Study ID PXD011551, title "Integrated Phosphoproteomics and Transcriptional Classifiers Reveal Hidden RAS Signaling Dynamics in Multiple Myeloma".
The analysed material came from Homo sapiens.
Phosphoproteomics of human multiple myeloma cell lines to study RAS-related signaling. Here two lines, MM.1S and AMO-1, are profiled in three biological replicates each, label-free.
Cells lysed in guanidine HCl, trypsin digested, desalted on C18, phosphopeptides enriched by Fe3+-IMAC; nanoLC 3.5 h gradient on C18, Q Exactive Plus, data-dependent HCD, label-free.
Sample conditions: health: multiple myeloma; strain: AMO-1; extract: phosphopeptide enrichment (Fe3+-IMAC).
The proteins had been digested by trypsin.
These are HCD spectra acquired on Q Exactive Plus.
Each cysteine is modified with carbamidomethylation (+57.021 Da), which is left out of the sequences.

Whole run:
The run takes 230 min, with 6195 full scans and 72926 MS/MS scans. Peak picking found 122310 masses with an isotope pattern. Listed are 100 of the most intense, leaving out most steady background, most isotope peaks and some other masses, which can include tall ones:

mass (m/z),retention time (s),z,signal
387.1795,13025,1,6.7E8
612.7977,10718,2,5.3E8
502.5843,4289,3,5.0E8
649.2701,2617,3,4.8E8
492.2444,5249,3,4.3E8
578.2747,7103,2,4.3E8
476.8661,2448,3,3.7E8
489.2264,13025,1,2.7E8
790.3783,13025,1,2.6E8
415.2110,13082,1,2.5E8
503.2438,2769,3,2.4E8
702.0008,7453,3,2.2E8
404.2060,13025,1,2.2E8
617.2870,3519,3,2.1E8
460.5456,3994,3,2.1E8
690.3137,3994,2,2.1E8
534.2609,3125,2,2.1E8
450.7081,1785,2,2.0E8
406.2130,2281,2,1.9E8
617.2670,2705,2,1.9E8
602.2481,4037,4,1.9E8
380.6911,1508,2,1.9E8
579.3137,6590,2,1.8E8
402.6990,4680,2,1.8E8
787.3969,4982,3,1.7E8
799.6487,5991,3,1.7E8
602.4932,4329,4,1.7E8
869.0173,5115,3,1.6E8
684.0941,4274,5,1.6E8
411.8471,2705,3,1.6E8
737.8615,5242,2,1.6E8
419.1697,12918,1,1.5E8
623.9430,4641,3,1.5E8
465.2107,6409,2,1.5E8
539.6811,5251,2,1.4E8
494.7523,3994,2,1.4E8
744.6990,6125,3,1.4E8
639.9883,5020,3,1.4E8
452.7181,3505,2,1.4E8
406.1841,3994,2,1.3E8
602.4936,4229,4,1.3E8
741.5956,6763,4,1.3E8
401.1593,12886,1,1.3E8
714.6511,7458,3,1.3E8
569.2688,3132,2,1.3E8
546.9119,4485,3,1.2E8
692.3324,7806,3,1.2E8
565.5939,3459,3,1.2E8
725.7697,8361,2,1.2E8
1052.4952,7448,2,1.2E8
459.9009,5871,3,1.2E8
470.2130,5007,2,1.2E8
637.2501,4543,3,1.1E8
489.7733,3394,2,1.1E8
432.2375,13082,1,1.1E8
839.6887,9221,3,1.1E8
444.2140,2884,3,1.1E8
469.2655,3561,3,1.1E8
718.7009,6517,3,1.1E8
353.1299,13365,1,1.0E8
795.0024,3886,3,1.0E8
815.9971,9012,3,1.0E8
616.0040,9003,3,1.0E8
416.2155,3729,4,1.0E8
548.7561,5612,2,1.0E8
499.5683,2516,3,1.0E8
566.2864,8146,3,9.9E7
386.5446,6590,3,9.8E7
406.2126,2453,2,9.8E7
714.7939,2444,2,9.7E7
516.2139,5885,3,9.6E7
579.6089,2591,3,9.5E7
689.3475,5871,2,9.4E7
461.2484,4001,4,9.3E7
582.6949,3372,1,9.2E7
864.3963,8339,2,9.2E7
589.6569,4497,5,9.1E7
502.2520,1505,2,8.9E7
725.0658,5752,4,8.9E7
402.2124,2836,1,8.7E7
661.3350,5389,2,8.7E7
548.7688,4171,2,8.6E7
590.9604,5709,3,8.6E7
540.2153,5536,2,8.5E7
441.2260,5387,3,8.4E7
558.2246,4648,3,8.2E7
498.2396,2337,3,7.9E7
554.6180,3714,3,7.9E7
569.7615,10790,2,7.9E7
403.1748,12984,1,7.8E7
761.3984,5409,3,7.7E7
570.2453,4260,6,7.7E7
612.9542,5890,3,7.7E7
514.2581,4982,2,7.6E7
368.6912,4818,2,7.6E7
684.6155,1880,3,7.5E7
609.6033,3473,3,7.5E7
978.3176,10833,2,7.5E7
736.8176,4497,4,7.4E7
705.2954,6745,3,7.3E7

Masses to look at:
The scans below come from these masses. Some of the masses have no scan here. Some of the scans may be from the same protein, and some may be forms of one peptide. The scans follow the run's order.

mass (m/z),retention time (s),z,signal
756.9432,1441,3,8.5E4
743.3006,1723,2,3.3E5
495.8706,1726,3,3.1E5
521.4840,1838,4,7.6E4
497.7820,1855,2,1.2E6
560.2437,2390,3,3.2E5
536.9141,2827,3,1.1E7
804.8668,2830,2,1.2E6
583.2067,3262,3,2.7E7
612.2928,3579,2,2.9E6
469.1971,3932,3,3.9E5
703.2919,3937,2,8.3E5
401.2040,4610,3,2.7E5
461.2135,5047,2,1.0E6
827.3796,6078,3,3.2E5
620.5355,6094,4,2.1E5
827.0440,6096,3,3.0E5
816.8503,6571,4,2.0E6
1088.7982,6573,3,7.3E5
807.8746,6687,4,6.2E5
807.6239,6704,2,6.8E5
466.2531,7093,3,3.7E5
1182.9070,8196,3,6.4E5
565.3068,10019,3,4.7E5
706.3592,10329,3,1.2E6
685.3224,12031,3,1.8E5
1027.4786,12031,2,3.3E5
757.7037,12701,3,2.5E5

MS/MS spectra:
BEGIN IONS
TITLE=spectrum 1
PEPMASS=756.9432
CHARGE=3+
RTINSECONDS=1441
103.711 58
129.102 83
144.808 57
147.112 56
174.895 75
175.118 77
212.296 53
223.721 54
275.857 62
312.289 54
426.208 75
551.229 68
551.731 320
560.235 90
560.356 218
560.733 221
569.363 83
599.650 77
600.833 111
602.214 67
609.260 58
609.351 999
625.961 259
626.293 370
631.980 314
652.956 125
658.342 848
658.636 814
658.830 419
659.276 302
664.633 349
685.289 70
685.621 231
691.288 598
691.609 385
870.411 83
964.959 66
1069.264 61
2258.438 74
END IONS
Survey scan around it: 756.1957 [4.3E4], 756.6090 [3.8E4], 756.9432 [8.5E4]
Candidate: none found

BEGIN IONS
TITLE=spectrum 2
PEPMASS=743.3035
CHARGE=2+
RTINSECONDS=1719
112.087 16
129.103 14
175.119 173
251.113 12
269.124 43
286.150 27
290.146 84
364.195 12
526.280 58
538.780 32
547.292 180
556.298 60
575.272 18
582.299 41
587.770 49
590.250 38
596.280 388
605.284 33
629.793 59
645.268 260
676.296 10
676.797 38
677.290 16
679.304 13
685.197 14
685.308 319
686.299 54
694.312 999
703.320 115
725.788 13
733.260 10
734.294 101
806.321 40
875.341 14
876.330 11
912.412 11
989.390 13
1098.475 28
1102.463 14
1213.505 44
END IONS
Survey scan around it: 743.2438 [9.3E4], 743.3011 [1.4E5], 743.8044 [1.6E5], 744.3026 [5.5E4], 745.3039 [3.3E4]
Candidate: ERLNS(+79.97)SENGEDR (very likely, 95%)
From: Arginine/serine-rich coiled-coil protein 2 (RSRC2, Q7L4I2)
Explained peaks: 112.09 (imm(R-NH3)), 175.12 (y1), 269.12 (b2-NH3), 286.15 (b2), 290.15 (y2), 582.30 (b5-H3PO4), 590.25 (y5), 629.79 (y11-H3PO4^2), 694.31 (p-H3PO4^2), 734.29 (p-H2O^2), 806.32 (y7), 875.34 (y8-H3PO4), 912.41 (b8-H3PO4), 989.39 (y9-H3PO4), 1098.48 (b10-H3PO4), 1102.46 (y10-H3PO4), 1213.51 (b11-H3PO4)

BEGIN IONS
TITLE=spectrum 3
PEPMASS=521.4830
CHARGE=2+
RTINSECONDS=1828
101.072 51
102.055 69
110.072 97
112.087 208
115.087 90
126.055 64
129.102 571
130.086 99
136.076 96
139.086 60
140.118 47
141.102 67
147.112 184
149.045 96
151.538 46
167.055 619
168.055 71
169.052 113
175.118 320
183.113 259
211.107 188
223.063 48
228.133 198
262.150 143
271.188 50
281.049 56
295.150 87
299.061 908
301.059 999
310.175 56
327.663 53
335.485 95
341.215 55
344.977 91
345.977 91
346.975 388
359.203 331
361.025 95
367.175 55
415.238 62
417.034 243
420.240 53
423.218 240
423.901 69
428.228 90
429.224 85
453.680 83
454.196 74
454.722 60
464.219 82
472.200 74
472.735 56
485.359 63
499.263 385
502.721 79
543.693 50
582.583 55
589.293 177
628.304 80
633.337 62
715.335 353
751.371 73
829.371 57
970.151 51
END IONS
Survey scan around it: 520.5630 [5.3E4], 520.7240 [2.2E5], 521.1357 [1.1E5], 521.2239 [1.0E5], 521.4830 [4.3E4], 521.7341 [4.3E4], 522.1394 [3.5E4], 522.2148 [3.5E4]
Candidate: no peptide assigned

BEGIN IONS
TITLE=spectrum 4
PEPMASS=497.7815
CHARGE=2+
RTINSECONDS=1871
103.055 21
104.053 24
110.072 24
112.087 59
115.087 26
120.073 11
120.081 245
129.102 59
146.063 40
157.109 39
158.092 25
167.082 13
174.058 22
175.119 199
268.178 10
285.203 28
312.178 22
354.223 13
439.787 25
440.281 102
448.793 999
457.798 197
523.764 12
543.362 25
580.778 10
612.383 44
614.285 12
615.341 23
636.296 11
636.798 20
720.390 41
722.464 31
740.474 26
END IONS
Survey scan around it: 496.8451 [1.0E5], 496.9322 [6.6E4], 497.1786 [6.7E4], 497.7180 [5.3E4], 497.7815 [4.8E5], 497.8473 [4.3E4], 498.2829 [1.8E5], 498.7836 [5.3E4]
Candidate: RKS(+79.97)ALALR (near certain, 99%)
From: PALM2-AKAP2 fusion protein (PALM2AKAP2, Q9Y2D5)
Explained peaks: 112.09 (imm(R-NH3)), 157.11 (y1-H2O), 158.09 (y1-NH3), 175.12 (y1), 268.18 (b2-NH3), 285.20 (b2), 354.22 (b3-H3PO4), 448.79 (p-H3PO4^2), 543.36 (y5), 612.38 (y6-H3PO4), 722.46 (b7-H3PO4), 740.47 (y7-H3PO4)

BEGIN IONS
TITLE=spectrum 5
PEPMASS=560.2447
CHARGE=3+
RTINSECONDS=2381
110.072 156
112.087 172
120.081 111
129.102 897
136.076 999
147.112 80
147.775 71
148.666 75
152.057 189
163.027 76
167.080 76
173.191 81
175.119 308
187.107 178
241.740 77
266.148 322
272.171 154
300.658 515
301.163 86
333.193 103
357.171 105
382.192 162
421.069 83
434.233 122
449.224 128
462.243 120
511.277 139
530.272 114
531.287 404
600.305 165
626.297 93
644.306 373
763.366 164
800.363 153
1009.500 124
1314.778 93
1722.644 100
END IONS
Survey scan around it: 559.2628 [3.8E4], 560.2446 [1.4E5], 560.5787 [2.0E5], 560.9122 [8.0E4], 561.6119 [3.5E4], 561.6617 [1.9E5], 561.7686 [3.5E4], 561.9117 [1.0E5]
Candidate: RSNATNSSYS(+79.97)PTTGR (near certain, 99%)
From: Rho guanine nucleotide exchange factor TIAM1 (TIAM1, Q13009)
Explained peaks: 112.09 (imm(R-NH3)), 136.08 (imm(Y)), 175.12 (y1), 266.15 (y5^2), 300.66 (y6-H3PO4^2), 333.19 (y3), 357.17 (b7-H2O^2), 382.19 (y7-H3PO4^2), 434.23 (y4), 530.27 (b5), 531.29 (y5), 600.31 (y6-H3PO4), 626.30 (b6-H2O), 644.31 (b6), 763.37 (y7-H3PO4), 800.36 (b8-H2O)

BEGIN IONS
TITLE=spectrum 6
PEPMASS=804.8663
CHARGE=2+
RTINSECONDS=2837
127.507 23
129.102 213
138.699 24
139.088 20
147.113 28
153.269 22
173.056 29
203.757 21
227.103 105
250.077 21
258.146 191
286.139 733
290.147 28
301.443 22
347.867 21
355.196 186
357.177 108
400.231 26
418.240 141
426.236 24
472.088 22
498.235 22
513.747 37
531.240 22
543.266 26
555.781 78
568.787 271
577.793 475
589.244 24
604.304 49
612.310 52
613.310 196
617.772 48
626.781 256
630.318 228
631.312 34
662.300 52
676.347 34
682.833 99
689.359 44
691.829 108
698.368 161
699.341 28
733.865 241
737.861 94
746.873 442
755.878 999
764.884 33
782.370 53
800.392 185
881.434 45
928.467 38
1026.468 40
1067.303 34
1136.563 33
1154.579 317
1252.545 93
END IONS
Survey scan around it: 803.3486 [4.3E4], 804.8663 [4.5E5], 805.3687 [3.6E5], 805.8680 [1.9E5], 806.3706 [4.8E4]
Candidate: DGLAPEKTS(+79.97)PDRDK (near certain, 98%)
From: Arginine/serine-rich coiled-coil protein 2 (RSRC2, Q7L4I2)
Explained peaks: 129.10 (y1-H2O), 147.11 (y1), 173.06 (b2), 227.10 (PE internal), 258.15 (a3), 286.14 (b3), 355.20 (PEK internal), 357.18 (b4), 400.23 (y3-H2O), 418.24 (y3), 426.24 (APEK internal), 577.79 (y10-H3PO4^2), 612.31 (y5-H2O), 613.31 (y11-H3PO4^2), 617.77 (y10-H2O^2), 626.78 (y10^2), 630.32 (y5), 662.30 (y11^2), 698.37 (y13-H3PO4^2), 699.34 (y6-H3PO4), 755.88 (p-H3PO4^2), 800.39 (y7-H3PO4), 881.43 (b9-H3PO4), 1026.47 (y8), 1154.58 (y10-H3PO4), 1252.55 (y10)

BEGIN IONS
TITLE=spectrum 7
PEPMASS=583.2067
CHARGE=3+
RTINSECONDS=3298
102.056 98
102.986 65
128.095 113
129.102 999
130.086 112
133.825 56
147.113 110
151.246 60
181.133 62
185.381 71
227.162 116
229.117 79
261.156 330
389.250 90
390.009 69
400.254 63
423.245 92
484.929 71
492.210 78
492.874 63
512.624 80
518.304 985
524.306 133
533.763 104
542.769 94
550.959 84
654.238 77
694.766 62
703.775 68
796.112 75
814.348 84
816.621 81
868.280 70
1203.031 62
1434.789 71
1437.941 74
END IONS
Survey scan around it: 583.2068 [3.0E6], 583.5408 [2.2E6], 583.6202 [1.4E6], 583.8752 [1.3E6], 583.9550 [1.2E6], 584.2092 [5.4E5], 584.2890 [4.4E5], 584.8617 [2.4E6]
Candidate: unknown

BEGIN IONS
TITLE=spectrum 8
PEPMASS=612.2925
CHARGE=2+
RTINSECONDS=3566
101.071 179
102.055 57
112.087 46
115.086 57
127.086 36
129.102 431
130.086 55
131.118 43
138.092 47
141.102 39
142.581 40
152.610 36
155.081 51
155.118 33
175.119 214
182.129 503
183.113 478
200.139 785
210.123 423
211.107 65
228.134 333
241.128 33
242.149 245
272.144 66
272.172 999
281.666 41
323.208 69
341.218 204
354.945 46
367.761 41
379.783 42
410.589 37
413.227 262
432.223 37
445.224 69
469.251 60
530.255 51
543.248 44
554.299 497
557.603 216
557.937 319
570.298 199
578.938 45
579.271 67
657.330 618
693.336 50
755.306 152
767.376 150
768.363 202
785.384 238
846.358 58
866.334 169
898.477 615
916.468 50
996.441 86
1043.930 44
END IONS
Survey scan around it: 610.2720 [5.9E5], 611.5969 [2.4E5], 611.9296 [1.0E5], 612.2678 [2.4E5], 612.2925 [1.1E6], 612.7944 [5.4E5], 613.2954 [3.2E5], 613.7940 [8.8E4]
Candidate: QVLQSTQS(+79.97)PR (very likely, 95%)
From: PALM2-AKAP2 fusion protein (PALM2AKAP2, Q9Y2D5)
Explained peaks: 101.07 (a1), 112.09 (imm(R-NH3)), 175.12 (y1), 200.14 (a2), 210.12 (b2-H2O), 211.11 (b2-NH3), 228.13 (b2), 242.15 (LQ internal), 272.17 (y2), 323.21 (b3-H2O), 341.22 (b3), 469.25 (y4-H3PO4), 570.30 (y5-H3PO4), 657.33 (y6-H3PO4), 755.31 (y6), 785.38 (y7-H3PO4), 866.33 (y7-NH3), 898.48 (y8-H3PO4)

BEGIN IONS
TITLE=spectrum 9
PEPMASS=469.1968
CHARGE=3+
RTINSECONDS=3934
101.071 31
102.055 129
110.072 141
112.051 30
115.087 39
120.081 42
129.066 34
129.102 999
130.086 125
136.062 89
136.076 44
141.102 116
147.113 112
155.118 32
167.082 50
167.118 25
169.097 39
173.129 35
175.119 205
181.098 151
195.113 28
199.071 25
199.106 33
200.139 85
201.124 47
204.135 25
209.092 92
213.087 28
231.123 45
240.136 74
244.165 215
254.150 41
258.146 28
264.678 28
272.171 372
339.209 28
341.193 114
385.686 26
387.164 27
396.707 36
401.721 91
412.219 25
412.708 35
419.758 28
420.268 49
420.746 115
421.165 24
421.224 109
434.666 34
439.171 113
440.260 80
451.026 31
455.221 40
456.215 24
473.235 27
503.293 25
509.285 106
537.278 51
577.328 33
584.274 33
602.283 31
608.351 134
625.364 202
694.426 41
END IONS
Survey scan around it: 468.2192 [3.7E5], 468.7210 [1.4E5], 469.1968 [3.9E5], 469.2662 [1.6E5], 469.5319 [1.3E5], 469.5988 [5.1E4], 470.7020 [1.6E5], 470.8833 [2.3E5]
Candidate: KEQSEVS(+79.97)VS(+79.97)PR (near certain, 98%)
From: Arginine/serine-rich coiled-coil protein 2 (RSRC2, Q7L4I2)
Explained peaks: 101.07 (imm(Q)), 102.06 (imm(E)), 175.12 (y1), 240.14 (b2-H2O), 258.15 (b2), 272.17 (y2), 341.19 (y3-H3PO4), 385.69 (b7-H3PO4^2), 421.17 (y3-H2O), 439.17 (y3), 440.26 (y4-H3PO4), 455.22 (b4-H2O), 456.22 (b4-NH3), 473.24 (b4), 584.27 (b5-H2O), 602.28 (b5)

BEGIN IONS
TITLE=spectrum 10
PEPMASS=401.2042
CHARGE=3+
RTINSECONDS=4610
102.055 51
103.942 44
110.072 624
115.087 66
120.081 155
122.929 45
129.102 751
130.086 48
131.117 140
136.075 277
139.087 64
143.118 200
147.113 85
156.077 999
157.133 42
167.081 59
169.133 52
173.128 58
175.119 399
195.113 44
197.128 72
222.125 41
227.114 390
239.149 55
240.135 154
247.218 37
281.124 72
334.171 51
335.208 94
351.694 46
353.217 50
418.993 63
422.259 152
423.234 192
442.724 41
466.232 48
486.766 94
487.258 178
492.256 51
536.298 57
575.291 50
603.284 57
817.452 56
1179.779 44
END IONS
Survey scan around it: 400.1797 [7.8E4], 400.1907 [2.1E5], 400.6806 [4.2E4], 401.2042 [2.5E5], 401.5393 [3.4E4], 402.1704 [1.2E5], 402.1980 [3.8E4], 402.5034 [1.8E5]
Candidate: no confident match

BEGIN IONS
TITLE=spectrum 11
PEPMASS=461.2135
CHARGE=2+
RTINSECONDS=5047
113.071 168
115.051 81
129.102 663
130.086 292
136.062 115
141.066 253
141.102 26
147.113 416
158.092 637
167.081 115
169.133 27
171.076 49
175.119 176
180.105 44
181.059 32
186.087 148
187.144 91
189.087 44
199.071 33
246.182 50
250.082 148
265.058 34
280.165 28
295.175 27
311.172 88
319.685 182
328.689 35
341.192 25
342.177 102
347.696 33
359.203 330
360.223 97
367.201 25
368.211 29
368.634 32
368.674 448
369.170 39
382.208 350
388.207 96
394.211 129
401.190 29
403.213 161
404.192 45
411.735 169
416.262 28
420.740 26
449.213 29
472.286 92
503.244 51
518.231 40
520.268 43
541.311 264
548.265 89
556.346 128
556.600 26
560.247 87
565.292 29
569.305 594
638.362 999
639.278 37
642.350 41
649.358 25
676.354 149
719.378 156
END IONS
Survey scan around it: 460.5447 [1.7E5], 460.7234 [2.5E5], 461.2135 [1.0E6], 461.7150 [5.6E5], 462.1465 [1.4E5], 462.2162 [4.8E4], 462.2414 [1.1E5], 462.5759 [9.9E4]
Candidate: NAPS(+79.97)LPSR (near certain, 99%)
From: PALM2-AKAP2 fusion protein (PALM2AKAP2, Q9Y2D5)
Explained peaks: 158.09 (a2), 175.12 (y1), 186.09 (b2), 319.69 (y6-H3PO4^2), 341.19 (y3-H2O), 342.18 (y3-NH3), 359.20 (y3), 368.67 (y6^2), 404.19 (y7^2), 472.29 (y4), 541.31 (y5-H3PO4), 638.36 (y6-H3PO4)

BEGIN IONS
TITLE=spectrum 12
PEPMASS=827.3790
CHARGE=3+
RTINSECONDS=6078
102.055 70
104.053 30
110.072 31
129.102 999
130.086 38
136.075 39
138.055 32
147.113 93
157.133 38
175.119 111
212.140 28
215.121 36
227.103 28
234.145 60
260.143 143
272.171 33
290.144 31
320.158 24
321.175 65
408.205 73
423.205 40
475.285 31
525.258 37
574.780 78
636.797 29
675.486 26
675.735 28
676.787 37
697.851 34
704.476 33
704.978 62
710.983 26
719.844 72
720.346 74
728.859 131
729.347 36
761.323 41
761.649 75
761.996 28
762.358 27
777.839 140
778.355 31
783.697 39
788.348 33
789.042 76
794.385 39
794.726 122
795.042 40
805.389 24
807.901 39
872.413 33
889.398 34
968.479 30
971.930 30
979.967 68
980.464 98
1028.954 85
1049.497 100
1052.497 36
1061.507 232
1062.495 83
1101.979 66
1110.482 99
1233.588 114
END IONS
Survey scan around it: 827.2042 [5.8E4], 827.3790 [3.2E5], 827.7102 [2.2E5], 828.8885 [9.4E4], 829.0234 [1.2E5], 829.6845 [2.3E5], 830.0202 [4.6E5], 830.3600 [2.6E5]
Candidate: MKYNTEGRVS(+79.97)PSPSQESLSSSK via the M+1 peak (near certain, 98%)
From: WD repeat-containing protein 44 (WDR44, Q5JSH3)
Explained peaks: 102.06 (imm(E)), 104.05 (imm(M)), 129.10 (y1-H2O), 130.09 (y1-NH3), 136.08 (imm(Y)), 147.11 (y1), 234.15 (y2), 260.14 (b2), 321.18 (y3), 408.21 (y4), 423.21 (b3), 525.26 (y10^2), 574.78 (b10-H3PO4^2), 720.35 (y7-NH3), 794.39 (p-H3PO4^3), 794.73 (p-H3PO4^3 iso1), 807.90 (y16-H3PO4^2), 872.41 (y17-H3PO4^2), 971.93 (y18^2), 979.97 (y19-H3PO4^2), 980.46 (b8), 1028.95 (y19^2), 1049.50 (y10), 1061.51 (b9-H2O), 1062.50 (b9-NH3), 1101.98 (y20-NH3^2), 1110.48 (y20^2), 1233.59 (y12)

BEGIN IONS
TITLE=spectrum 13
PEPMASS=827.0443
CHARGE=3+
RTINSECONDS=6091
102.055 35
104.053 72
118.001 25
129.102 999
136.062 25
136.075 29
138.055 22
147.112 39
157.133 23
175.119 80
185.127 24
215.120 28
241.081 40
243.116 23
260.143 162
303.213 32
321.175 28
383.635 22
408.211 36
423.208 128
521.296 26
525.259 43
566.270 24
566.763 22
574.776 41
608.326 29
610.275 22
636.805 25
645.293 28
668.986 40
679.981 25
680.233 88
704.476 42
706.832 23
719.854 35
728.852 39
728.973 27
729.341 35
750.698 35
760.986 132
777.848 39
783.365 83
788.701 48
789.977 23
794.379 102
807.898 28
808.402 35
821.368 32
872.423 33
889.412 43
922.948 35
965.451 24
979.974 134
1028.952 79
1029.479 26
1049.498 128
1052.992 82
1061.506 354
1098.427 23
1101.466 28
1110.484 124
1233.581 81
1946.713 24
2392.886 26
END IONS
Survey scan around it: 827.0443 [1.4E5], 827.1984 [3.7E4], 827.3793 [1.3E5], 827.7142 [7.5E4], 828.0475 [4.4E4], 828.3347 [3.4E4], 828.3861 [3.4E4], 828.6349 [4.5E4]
Candidate: MKYNTEGRVS(+79.97)PSPSQESLSSSK (near certain, 99%)
From: WD repeat-containing protein 44 (WDR44, Q5JSH3)
Explained peaks: 102.06 (imm(E)), 104.05 (imm(M)), 129.10 (y1-H2O), 136.08 (imm(Y)), 147.11 (y1), 243.12 (b2-NH3), 260.14 (b2), 321.18 (y3), 408.21 (y4), 423.21 (b3), 521.30 (y5), 525.26 (y10^2), 574.78 (b10-H3PO4^2), 608.33 (y6), 783.37 (y21^3), 794.38 (p-H3PO4^3), 807.90 (y16-H3PO4^2), 808.40 (y16-H3PO4^2 iso1), 821.37 (p-NH3^3), 872.42 (y17-H3PO4^2), 922.95 (y18-H3PO4^2), 979.97 (y19-H3PO4^2), 1028.95 (y19^2), 1049.50 (y10), 1061.51 (b9-H2O), 1110.48 (y20^2), 1233.58 (y12)

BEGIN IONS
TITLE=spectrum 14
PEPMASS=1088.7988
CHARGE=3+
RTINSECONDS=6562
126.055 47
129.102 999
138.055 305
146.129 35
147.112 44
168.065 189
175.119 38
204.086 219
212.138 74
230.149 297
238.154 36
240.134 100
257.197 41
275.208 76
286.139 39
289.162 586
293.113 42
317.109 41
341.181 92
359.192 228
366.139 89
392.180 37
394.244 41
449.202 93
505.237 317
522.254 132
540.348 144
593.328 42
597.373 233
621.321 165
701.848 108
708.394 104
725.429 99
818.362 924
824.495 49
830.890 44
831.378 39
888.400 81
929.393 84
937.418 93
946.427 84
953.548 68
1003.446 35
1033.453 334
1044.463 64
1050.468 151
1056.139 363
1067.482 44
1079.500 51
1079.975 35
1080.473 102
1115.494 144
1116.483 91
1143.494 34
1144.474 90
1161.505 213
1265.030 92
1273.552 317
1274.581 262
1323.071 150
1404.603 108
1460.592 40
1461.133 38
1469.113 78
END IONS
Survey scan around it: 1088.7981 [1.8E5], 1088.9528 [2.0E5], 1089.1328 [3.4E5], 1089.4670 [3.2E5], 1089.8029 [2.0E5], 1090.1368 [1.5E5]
Candidate: TKEYVSNDAAQS(+79.97)DDEEKLQSQPTDTDGGR (near certain, 99%)
From: WD repeat-containing protein 44 (WDR44, Q5JSH3)
Explained peaks: 175.12 (y1), 212.14 (b2-H2O), 230.15 (b2), 289.16 (y3), 293.11 (EY internal), 317.11 (SND internal), 341.18 (b3-H2O), 359.19 (b3), 392.18 (EYV internal), 505.24 (y5), 522.25 (b4), 593.33 (a5), 621.32 (b5), 701.85 (y13^2), 818.36 (y8), 830.89 (y15^2), 888.40 (y16^2), 929.39 (y9-NH3), 937.42 (b8), 946.43 (y9), 1003.45 (b18-H3PO4^2), 1033.45 (y10), 1044.46 (y19-H3PO4^2), 1056.14 (p-H3PO4^3), 1067.48 (b19-H3PO4^2), 1079.50 (b10), 1079.98 (y20-H3PO4^2), 1115.49 (y21-H3PO4^2), 1116.48 (b19^2), 1143.49 (y11-H2O), 1144.47 (y11-NH3), 1161.51 (y11), 1273.55 (y24-H3PO4^2), 1274.58 (y12), 1323.07 (b23^2), 1404.60 (y26-H3PO4^2), 1469.11 (y27-H3PO4^2)

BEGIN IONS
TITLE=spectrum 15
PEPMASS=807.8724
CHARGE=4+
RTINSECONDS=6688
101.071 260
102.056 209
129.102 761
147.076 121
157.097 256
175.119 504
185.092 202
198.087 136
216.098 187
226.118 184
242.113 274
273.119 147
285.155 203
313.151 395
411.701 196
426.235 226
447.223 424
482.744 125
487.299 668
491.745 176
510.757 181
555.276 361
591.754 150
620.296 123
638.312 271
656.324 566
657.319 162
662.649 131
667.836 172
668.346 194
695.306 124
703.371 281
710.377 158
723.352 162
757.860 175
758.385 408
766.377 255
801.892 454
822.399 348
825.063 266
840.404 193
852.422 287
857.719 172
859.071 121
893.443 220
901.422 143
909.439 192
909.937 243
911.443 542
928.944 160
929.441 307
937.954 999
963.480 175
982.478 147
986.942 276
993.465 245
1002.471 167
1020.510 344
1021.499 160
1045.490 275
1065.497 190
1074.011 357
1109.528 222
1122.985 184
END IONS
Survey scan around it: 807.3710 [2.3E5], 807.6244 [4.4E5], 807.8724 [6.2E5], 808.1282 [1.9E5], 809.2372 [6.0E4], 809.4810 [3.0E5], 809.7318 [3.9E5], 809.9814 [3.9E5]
Candidate: SPGALETPSAAGSQGNTAS(+79.97)QGKEGPYSEPSKR via the M+2 peak (very likely, 95%); alternatively PSGALETPSAAGSQGNTAS(+79.97)QGKEGPYSEPSKR via the M+2 peak (long shot, 5%)
From: PALM2-AKAP2 fusion protein (PALM2AKAP2, Q9Y2D5)
Explained peaks (first sequence): 101.07 (imm(Q)), 102.06 (imm(E)), 157.10 (a2), 175.12 (y1), 185.09 (b2), 198.09 (SQ-H2O internal), 216.10 (SQ internal), 226.12 (PGA internal), 242.11 (b3), 273.12 (GSQ internal), 285.16 (a4), 313.15 (b4), 426.24 (b5), 487.30 (y4), 510.76 (y9^2), 555.28 (b6), 638.31 (b7-H2O), 656.32 (b7), 667.84 (y12^2), 703.37 (y6), 723.35 (y13-NH3^2), 766.38 (y14-H3PO4^2), 801.89 (y15-H3PO4^2), 822.40 (b9-H2O), 840.40 (b9), 852.42 (y16-H3PO4^2), 857.72 (y25^3), 893.44 (b10-H2O), 901.42 (y16^2), 909.44 (y17-H3PO4^2), 909.94 (y17-H3PO4^2 iso1), 911.44 (b10), 937.95 (y18-H3PO4^2), 963.48 (y8), 982.48 (b11), 986.94 (y18^2), 1020.51 (y9), 1021.50 (b12-H2O), 1045.49 (y20-H3PO4^2), 1074.01 (y21-H3PO4^2), 1109.53 (y22-H3PO4^2), 1122.99 (y21^2)

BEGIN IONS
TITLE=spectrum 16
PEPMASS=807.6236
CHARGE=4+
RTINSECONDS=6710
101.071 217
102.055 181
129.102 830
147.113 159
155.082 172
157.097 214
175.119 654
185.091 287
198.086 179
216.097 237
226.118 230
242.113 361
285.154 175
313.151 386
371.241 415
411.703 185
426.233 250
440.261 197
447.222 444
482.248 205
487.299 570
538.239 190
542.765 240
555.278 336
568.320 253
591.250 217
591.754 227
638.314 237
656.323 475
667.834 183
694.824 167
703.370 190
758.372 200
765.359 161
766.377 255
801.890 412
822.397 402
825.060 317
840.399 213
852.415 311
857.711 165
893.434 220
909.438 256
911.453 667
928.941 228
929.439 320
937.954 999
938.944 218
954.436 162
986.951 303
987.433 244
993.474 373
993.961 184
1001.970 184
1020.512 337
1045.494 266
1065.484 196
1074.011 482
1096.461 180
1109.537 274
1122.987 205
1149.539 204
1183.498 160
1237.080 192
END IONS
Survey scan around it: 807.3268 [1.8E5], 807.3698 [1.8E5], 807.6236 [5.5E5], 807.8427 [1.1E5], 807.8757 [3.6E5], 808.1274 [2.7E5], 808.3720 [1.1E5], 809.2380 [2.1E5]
Candidate: SPGALETPSAAGSQGNTAS(+79.97)QGKEGPYSEPSKR via the M+1 peak (near certain, 99%)
From: PALM2-AKAP2 fusion protein (PALM2AKAP2, Q9Y2D5)
Explained peaks: 101.07 (imm(Q)), 102.06 (imm(E)), 155.08 (PG internal), 157.10 (a2), 175.12 (y1), 185.09 (b2), 198.09 (SQ-H2O internal), 216.10 (SQ internal), 226.12 (PGA internal), 242.11 (b3), 285.15 (a4), 313.15 (b4), 426.23 (b5), 482.25 (y8^2), 487.30 (y4), 555.28 (b6), 638.31 (b7-H2O), 656.32 (b7), 667.83 (y12^2), 703.37 (y6), 766.38 (y14-H3PO4^2), 801.89 (y15-H3PO4^2), 822.40 (b9-H2O), 840.40 (b9), 852.42 (y16-H3PO4^2), 857.71 (y25^3), 893.43 (b10-H2O), 909.44 (y17-H3PO4^2), 911.45 (b10), 937.95 (y18-H3PO4^2), 986.95 (y18^2), 1001.97 (y19-H3PO4^2), 1020.51 (y9), 1045.49 (y20-H3PO4^2), 1074.01 (y21-H3PO4^2), 1109.54 (y22-H3PO4^2), 1122.99 (y21^2), 1149.54 (y10), 1237.08 (y25-H3PO4^2)

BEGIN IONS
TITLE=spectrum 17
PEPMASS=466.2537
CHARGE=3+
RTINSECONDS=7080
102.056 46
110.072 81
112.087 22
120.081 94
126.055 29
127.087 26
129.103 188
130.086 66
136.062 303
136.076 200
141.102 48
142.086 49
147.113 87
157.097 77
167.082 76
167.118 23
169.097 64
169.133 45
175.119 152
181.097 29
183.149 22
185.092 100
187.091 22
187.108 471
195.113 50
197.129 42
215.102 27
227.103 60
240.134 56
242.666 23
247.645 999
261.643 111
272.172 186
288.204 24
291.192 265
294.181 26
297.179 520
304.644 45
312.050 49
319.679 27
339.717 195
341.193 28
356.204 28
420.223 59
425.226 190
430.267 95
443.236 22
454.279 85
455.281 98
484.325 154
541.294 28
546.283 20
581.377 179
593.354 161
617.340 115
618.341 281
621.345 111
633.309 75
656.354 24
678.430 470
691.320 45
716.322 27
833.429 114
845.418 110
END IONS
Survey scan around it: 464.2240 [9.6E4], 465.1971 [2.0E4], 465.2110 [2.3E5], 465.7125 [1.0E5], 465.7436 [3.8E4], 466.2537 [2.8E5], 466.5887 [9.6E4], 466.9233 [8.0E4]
Candidate: RGAAS(+79.97)PVPPPLVR (near certain, 99%)
From: Dual specificity phosphatase 28 (DUSP28, Q4G0W2)
Explained peaks: 112.09 (imm(R-NH3)), 175.12 (y1), 242.67 (y4^2), 261.64 (b6-H3PO4^2), 291.19 (y5^2), 294.18 (PVP internal), 339.72 (y6^2), 356.20 (b4), 425.23 (b5-H3PO4), 484.33 (y4), 581.38 (y5), 621.35 (b7-H3PO4), 678.43 (y6)

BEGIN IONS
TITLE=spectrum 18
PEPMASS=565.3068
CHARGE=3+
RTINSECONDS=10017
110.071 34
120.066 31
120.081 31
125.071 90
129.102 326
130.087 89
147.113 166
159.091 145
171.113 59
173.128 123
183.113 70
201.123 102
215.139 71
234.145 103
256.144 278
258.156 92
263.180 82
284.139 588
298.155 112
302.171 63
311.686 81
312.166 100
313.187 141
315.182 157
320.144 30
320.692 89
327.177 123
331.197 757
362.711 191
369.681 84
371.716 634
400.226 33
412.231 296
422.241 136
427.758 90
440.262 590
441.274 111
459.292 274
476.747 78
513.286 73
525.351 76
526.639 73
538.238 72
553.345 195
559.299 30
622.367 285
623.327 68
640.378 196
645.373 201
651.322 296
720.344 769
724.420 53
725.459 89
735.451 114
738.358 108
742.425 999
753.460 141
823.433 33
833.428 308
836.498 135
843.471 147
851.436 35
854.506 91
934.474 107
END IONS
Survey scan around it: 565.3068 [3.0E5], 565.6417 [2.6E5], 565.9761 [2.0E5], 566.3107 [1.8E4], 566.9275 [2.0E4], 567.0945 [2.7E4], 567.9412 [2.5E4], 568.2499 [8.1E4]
Candidate: RTS(+79.97)IISLTPWKPSK (very likely, 95%)
From: Protein EVI2B (EVI2B, P34910)
Explained peaks: 129.10 (y1-H2O), 130.09 (y1-NH3), 147.11 (y1), 159.09 (imm(W)), 173.13 (IS-CO internal), 183.11 (IS-H2O internal), 201.12 (IS internal), 215.14 (LT internal), 234.15 (y2), 256.14 (PW-CO internal), 258.16 (b2), 284.14 (PW internal), 302.17 (SLT internal), 313.19 (y3-H2O), 315.18 (WK internal), 320.69 (b6-H3PO4^2), 327.18 (b3-H3PO4), 331.20 (y3), 362.71 (y6-H2O^2), 369.68 (b6^2), 371.72 (y6^2), 422.24 (y7^2), 427.76 (b8-H3PO4^2), 440.26 (b4-H3PO4), 459.29 (y4), 476.75 (b8^2), 538.24 (b4), 553.35 (b5-H3PO4), 559.30 (p-H2O^3), 623.33 (a5), 640.38 (b6-H3PO4), 645.37 (y5), 651.32 (b5), 720.34 (b6-H2O), 724.42 (y6-H2O), 738.36 (b6), 742.43 (y6), 753.46 (b7-H3PO4), 833.43 (b7-H2O), 843.47 (y7), 851.44 (b7), 854.51 (b8-H3PO4), 934.47 (b8-H2O)

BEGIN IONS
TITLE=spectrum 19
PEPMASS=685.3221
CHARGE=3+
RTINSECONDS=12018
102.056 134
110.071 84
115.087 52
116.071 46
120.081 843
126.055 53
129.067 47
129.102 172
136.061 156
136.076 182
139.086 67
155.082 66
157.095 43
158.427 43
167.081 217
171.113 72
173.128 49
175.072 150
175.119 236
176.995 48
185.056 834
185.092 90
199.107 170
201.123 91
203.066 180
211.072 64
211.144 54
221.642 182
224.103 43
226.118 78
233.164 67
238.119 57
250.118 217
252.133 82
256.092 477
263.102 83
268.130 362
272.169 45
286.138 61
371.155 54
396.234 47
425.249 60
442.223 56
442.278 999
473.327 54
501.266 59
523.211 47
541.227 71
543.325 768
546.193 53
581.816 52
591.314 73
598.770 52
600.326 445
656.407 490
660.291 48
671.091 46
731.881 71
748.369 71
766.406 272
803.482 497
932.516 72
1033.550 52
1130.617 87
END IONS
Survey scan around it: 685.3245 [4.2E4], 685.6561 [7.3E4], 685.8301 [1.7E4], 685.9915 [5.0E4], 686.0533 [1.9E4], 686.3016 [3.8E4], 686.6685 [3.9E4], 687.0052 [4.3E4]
Candidate: DSAPSTPTS(+79.97)PTEFLTPGLR (very likely, 90%)
From: Sacsin (SACS, Q9NZJ4)
Explained peaks: 102.06 (imm(E)), 120.08 (imm(F)), 155.08 (PG internal), 157.10 (PS-CO internal), 167.08 (PS-H2O internal), 171.11 (GL internal), 175.07 (a2), 175.12 (y1), 185.06 (b2-H2O), 185.09 (PS internal), 199.11 (TP internal), 203.07 (b2), 221.64 (y4^2), 256.09 (b3-H2O), 268.13 (PST-H2O internal), 272.17 (y5^2), 286.14 (PST internal), 371.16 (b4), 425.25 (y4-NH3), 442.28 (y4), 541.23 (b6-H2O), 543.33 (y5), 600.33 (y11-H3PO4^2), 656.41 (y6), 748.37 (y13^2), 803.48 (y7), 932.52 (y8), 1130.62 (y10)

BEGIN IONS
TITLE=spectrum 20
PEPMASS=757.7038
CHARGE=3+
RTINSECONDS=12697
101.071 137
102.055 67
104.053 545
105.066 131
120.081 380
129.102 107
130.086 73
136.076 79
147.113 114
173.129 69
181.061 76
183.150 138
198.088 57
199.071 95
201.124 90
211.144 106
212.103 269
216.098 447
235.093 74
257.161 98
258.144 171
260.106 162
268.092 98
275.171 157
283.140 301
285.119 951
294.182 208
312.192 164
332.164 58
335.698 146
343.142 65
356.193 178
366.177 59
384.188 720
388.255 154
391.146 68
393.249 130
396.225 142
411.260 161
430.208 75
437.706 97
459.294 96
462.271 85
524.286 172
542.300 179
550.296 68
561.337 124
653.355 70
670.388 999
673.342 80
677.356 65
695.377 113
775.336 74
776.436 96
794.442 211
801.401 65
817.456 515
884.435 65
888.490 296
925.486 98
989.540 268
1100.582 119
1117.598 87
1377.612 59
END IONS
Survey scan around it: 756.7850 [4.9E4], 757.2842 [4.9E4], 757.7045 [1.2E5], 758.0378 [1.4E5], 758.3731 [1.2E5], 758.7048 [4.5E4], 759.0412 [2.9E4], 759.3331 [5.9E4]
Candidate: SQS(+79.97)VPLTVMMQTAFPNALQK (very likely, 85%); alternatively SQSVPLT(+79.97)VMMQTAFPNALQK (long shot, 10%)
From: DNA-binding protein RFX7 (RFX7, Q2KHR2)
Explained peaks (first sequence): 101.07 (imm(Q)), 104.05 (imm(M)), 120.08 (imm(F)), 129.10 (y1-H2O), 130.09 (y1-NH3), 147.11 (y1), 173.13 (TV-CO internal), 183.15 (PL-CO internal), 198.09 (b2-H2O), 199.07 (b2-NH3), 201.12 (TV internal), 211.14 (PL internal), 212.10 (PN internal), 216.10 (b2), 257.16 (y2-H2O), 258.14 (y2-NH3), 260.11 (MQ internal), 275.17 (y2), 283.14 (PNA internal), 285.12 (b3-H3PO4), 294.18 (PLT-H2O internal), 312.19 (PLT internal), 332.16 (TVM internal), 335.70 (y6^2), 384.19 (b4-H3PO4), 388.26 (y3), 391.15 (MMQ internal), 396.23 (PNAL internal), 411.26 (VPLT internal), 430.21 (AFPN internal), 459.29 (y4), 524.29 (PNALQ internal), 542.30 (PLTVM internal), 550.30 (y10-H2O^2), 653.36 (y6-NH3), 670.39 (y6), 673.34 (PLTVMM internal), 695.38 (b7-H3PO4), 775.34 (b7-H2O), 794.44 (b8-H3PO4), 817.46 (y7), 888.49 (y8), 925.49 (b9-H3PO4), 989.54 (y9), 1100.58 (y10-NH3), 1117.60 (y10)

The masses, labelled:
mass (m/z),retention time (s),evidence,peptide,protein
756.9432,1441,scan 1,unassigned,-
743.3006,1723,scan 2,ERLNS(+79.97)SENGEDR,RSRC2
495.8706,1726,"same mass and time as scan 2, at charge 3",ERLNS(+79.97)SENGEDR,RSRC2
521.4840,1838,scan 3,unassigned,-
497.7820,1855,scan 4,RKS(+79.97)ALALR,PALM2AKAP2
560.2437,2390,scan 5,RSNATNSSYS(+79.97)PTTGR,TIAM1
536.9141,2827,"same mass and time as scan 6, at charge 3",DGLAPEKTS(+79.97)PDRDK,RSRC2
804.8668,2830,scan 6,DGLAPEKTS(+79.97)PDRDK,RSRC2
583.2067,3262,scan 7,unassigned,-
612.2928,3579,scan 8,QVLQSTQS(+79.97)PR,PALM2AKAP2
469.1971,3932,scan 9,KEQSEVS(+79.97)VS(+79.97)PR,RSRC2
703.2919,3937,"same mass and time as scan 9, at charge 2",KEQSEVS(+79.97)VS(+79.97)PR,RSRC2
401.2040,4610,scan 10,unassigned,-
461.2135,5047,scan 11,NAPS(+79.97)LPSR,PALM2AKAP2
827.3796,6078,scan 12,MKYNTEGRVS(+79.97)PSPSQESLSSSK via the M+1 peak,WDR44
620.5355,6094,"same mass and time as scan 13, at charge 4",MKYNTEGRVS(+79.97)PSPSQESLSSSK,WDR44
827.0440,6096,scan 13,MKYNTEGRVS(+79.97)PSPSQESLSSSK,WDR44
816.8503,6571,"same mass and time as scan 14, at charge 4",TKEYVSNDAAQS(+79.97)DDEEKLQSQPTDTDGGR,WDR44
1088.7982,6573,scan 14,TKEYVSNDAAQS(+79.97)DDEEKLQSQPTDTDGGR,WDR44
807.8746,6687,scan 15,SPGALETPSAAGSQGNTAS(+79.97)QGKEGPYSEPSKR via the M+2 peak,PALM2AKAP2
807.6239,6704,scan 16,SPGALETPSAAGSQGNTAS(+79.97)QGKEGPYSEPSKR via the M+1 peak,PALM2AKAP2
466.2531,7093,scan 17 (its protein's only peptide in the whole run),RGAAS(+79.97)PVPPPLVR,DUSP28 (rests on one peptide)
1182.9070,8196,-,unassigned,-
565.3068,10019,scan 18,RTS(+79.97)IISLTPWKPSK,EVI2B
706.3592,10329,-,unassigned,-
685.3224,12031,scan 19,DSAPSTPTS(+79.97)PTEFLTPGLR,SACS
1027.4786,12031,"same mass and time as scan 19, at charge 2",DSAPSTPTS(+79.97)PTEFLTPGLR,SACS
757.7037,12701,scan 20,SQS(+79.97)VPLTVMMQTAFPNALQK (site uncertain),RFX7

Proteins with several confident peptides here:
- Scans 2, 6 and 9: 3 peptides of Arginine/serine-rich coiled-coil protein 2 (RSRC2, Q7L4I2). These scans cover residues 9-22, 24-34 and 100-111 of its 434 residues.
- Scans 4, 8, 11, 15 and 16: 4 peptides of PALM2-AKAP2 fusion protein (PALM2AKAP2, Q9Y2D5). These scans cover residues 624-655, 972-981, 984-991 and 1081-1088 of its 1103 residues.
- Scans 12, 13 and 14: 2 peptides of WD repeat-containing protein 44 (WDR44, Q5JSH3). These scans cover residues 392-420 and 552-573 of its 913 residues.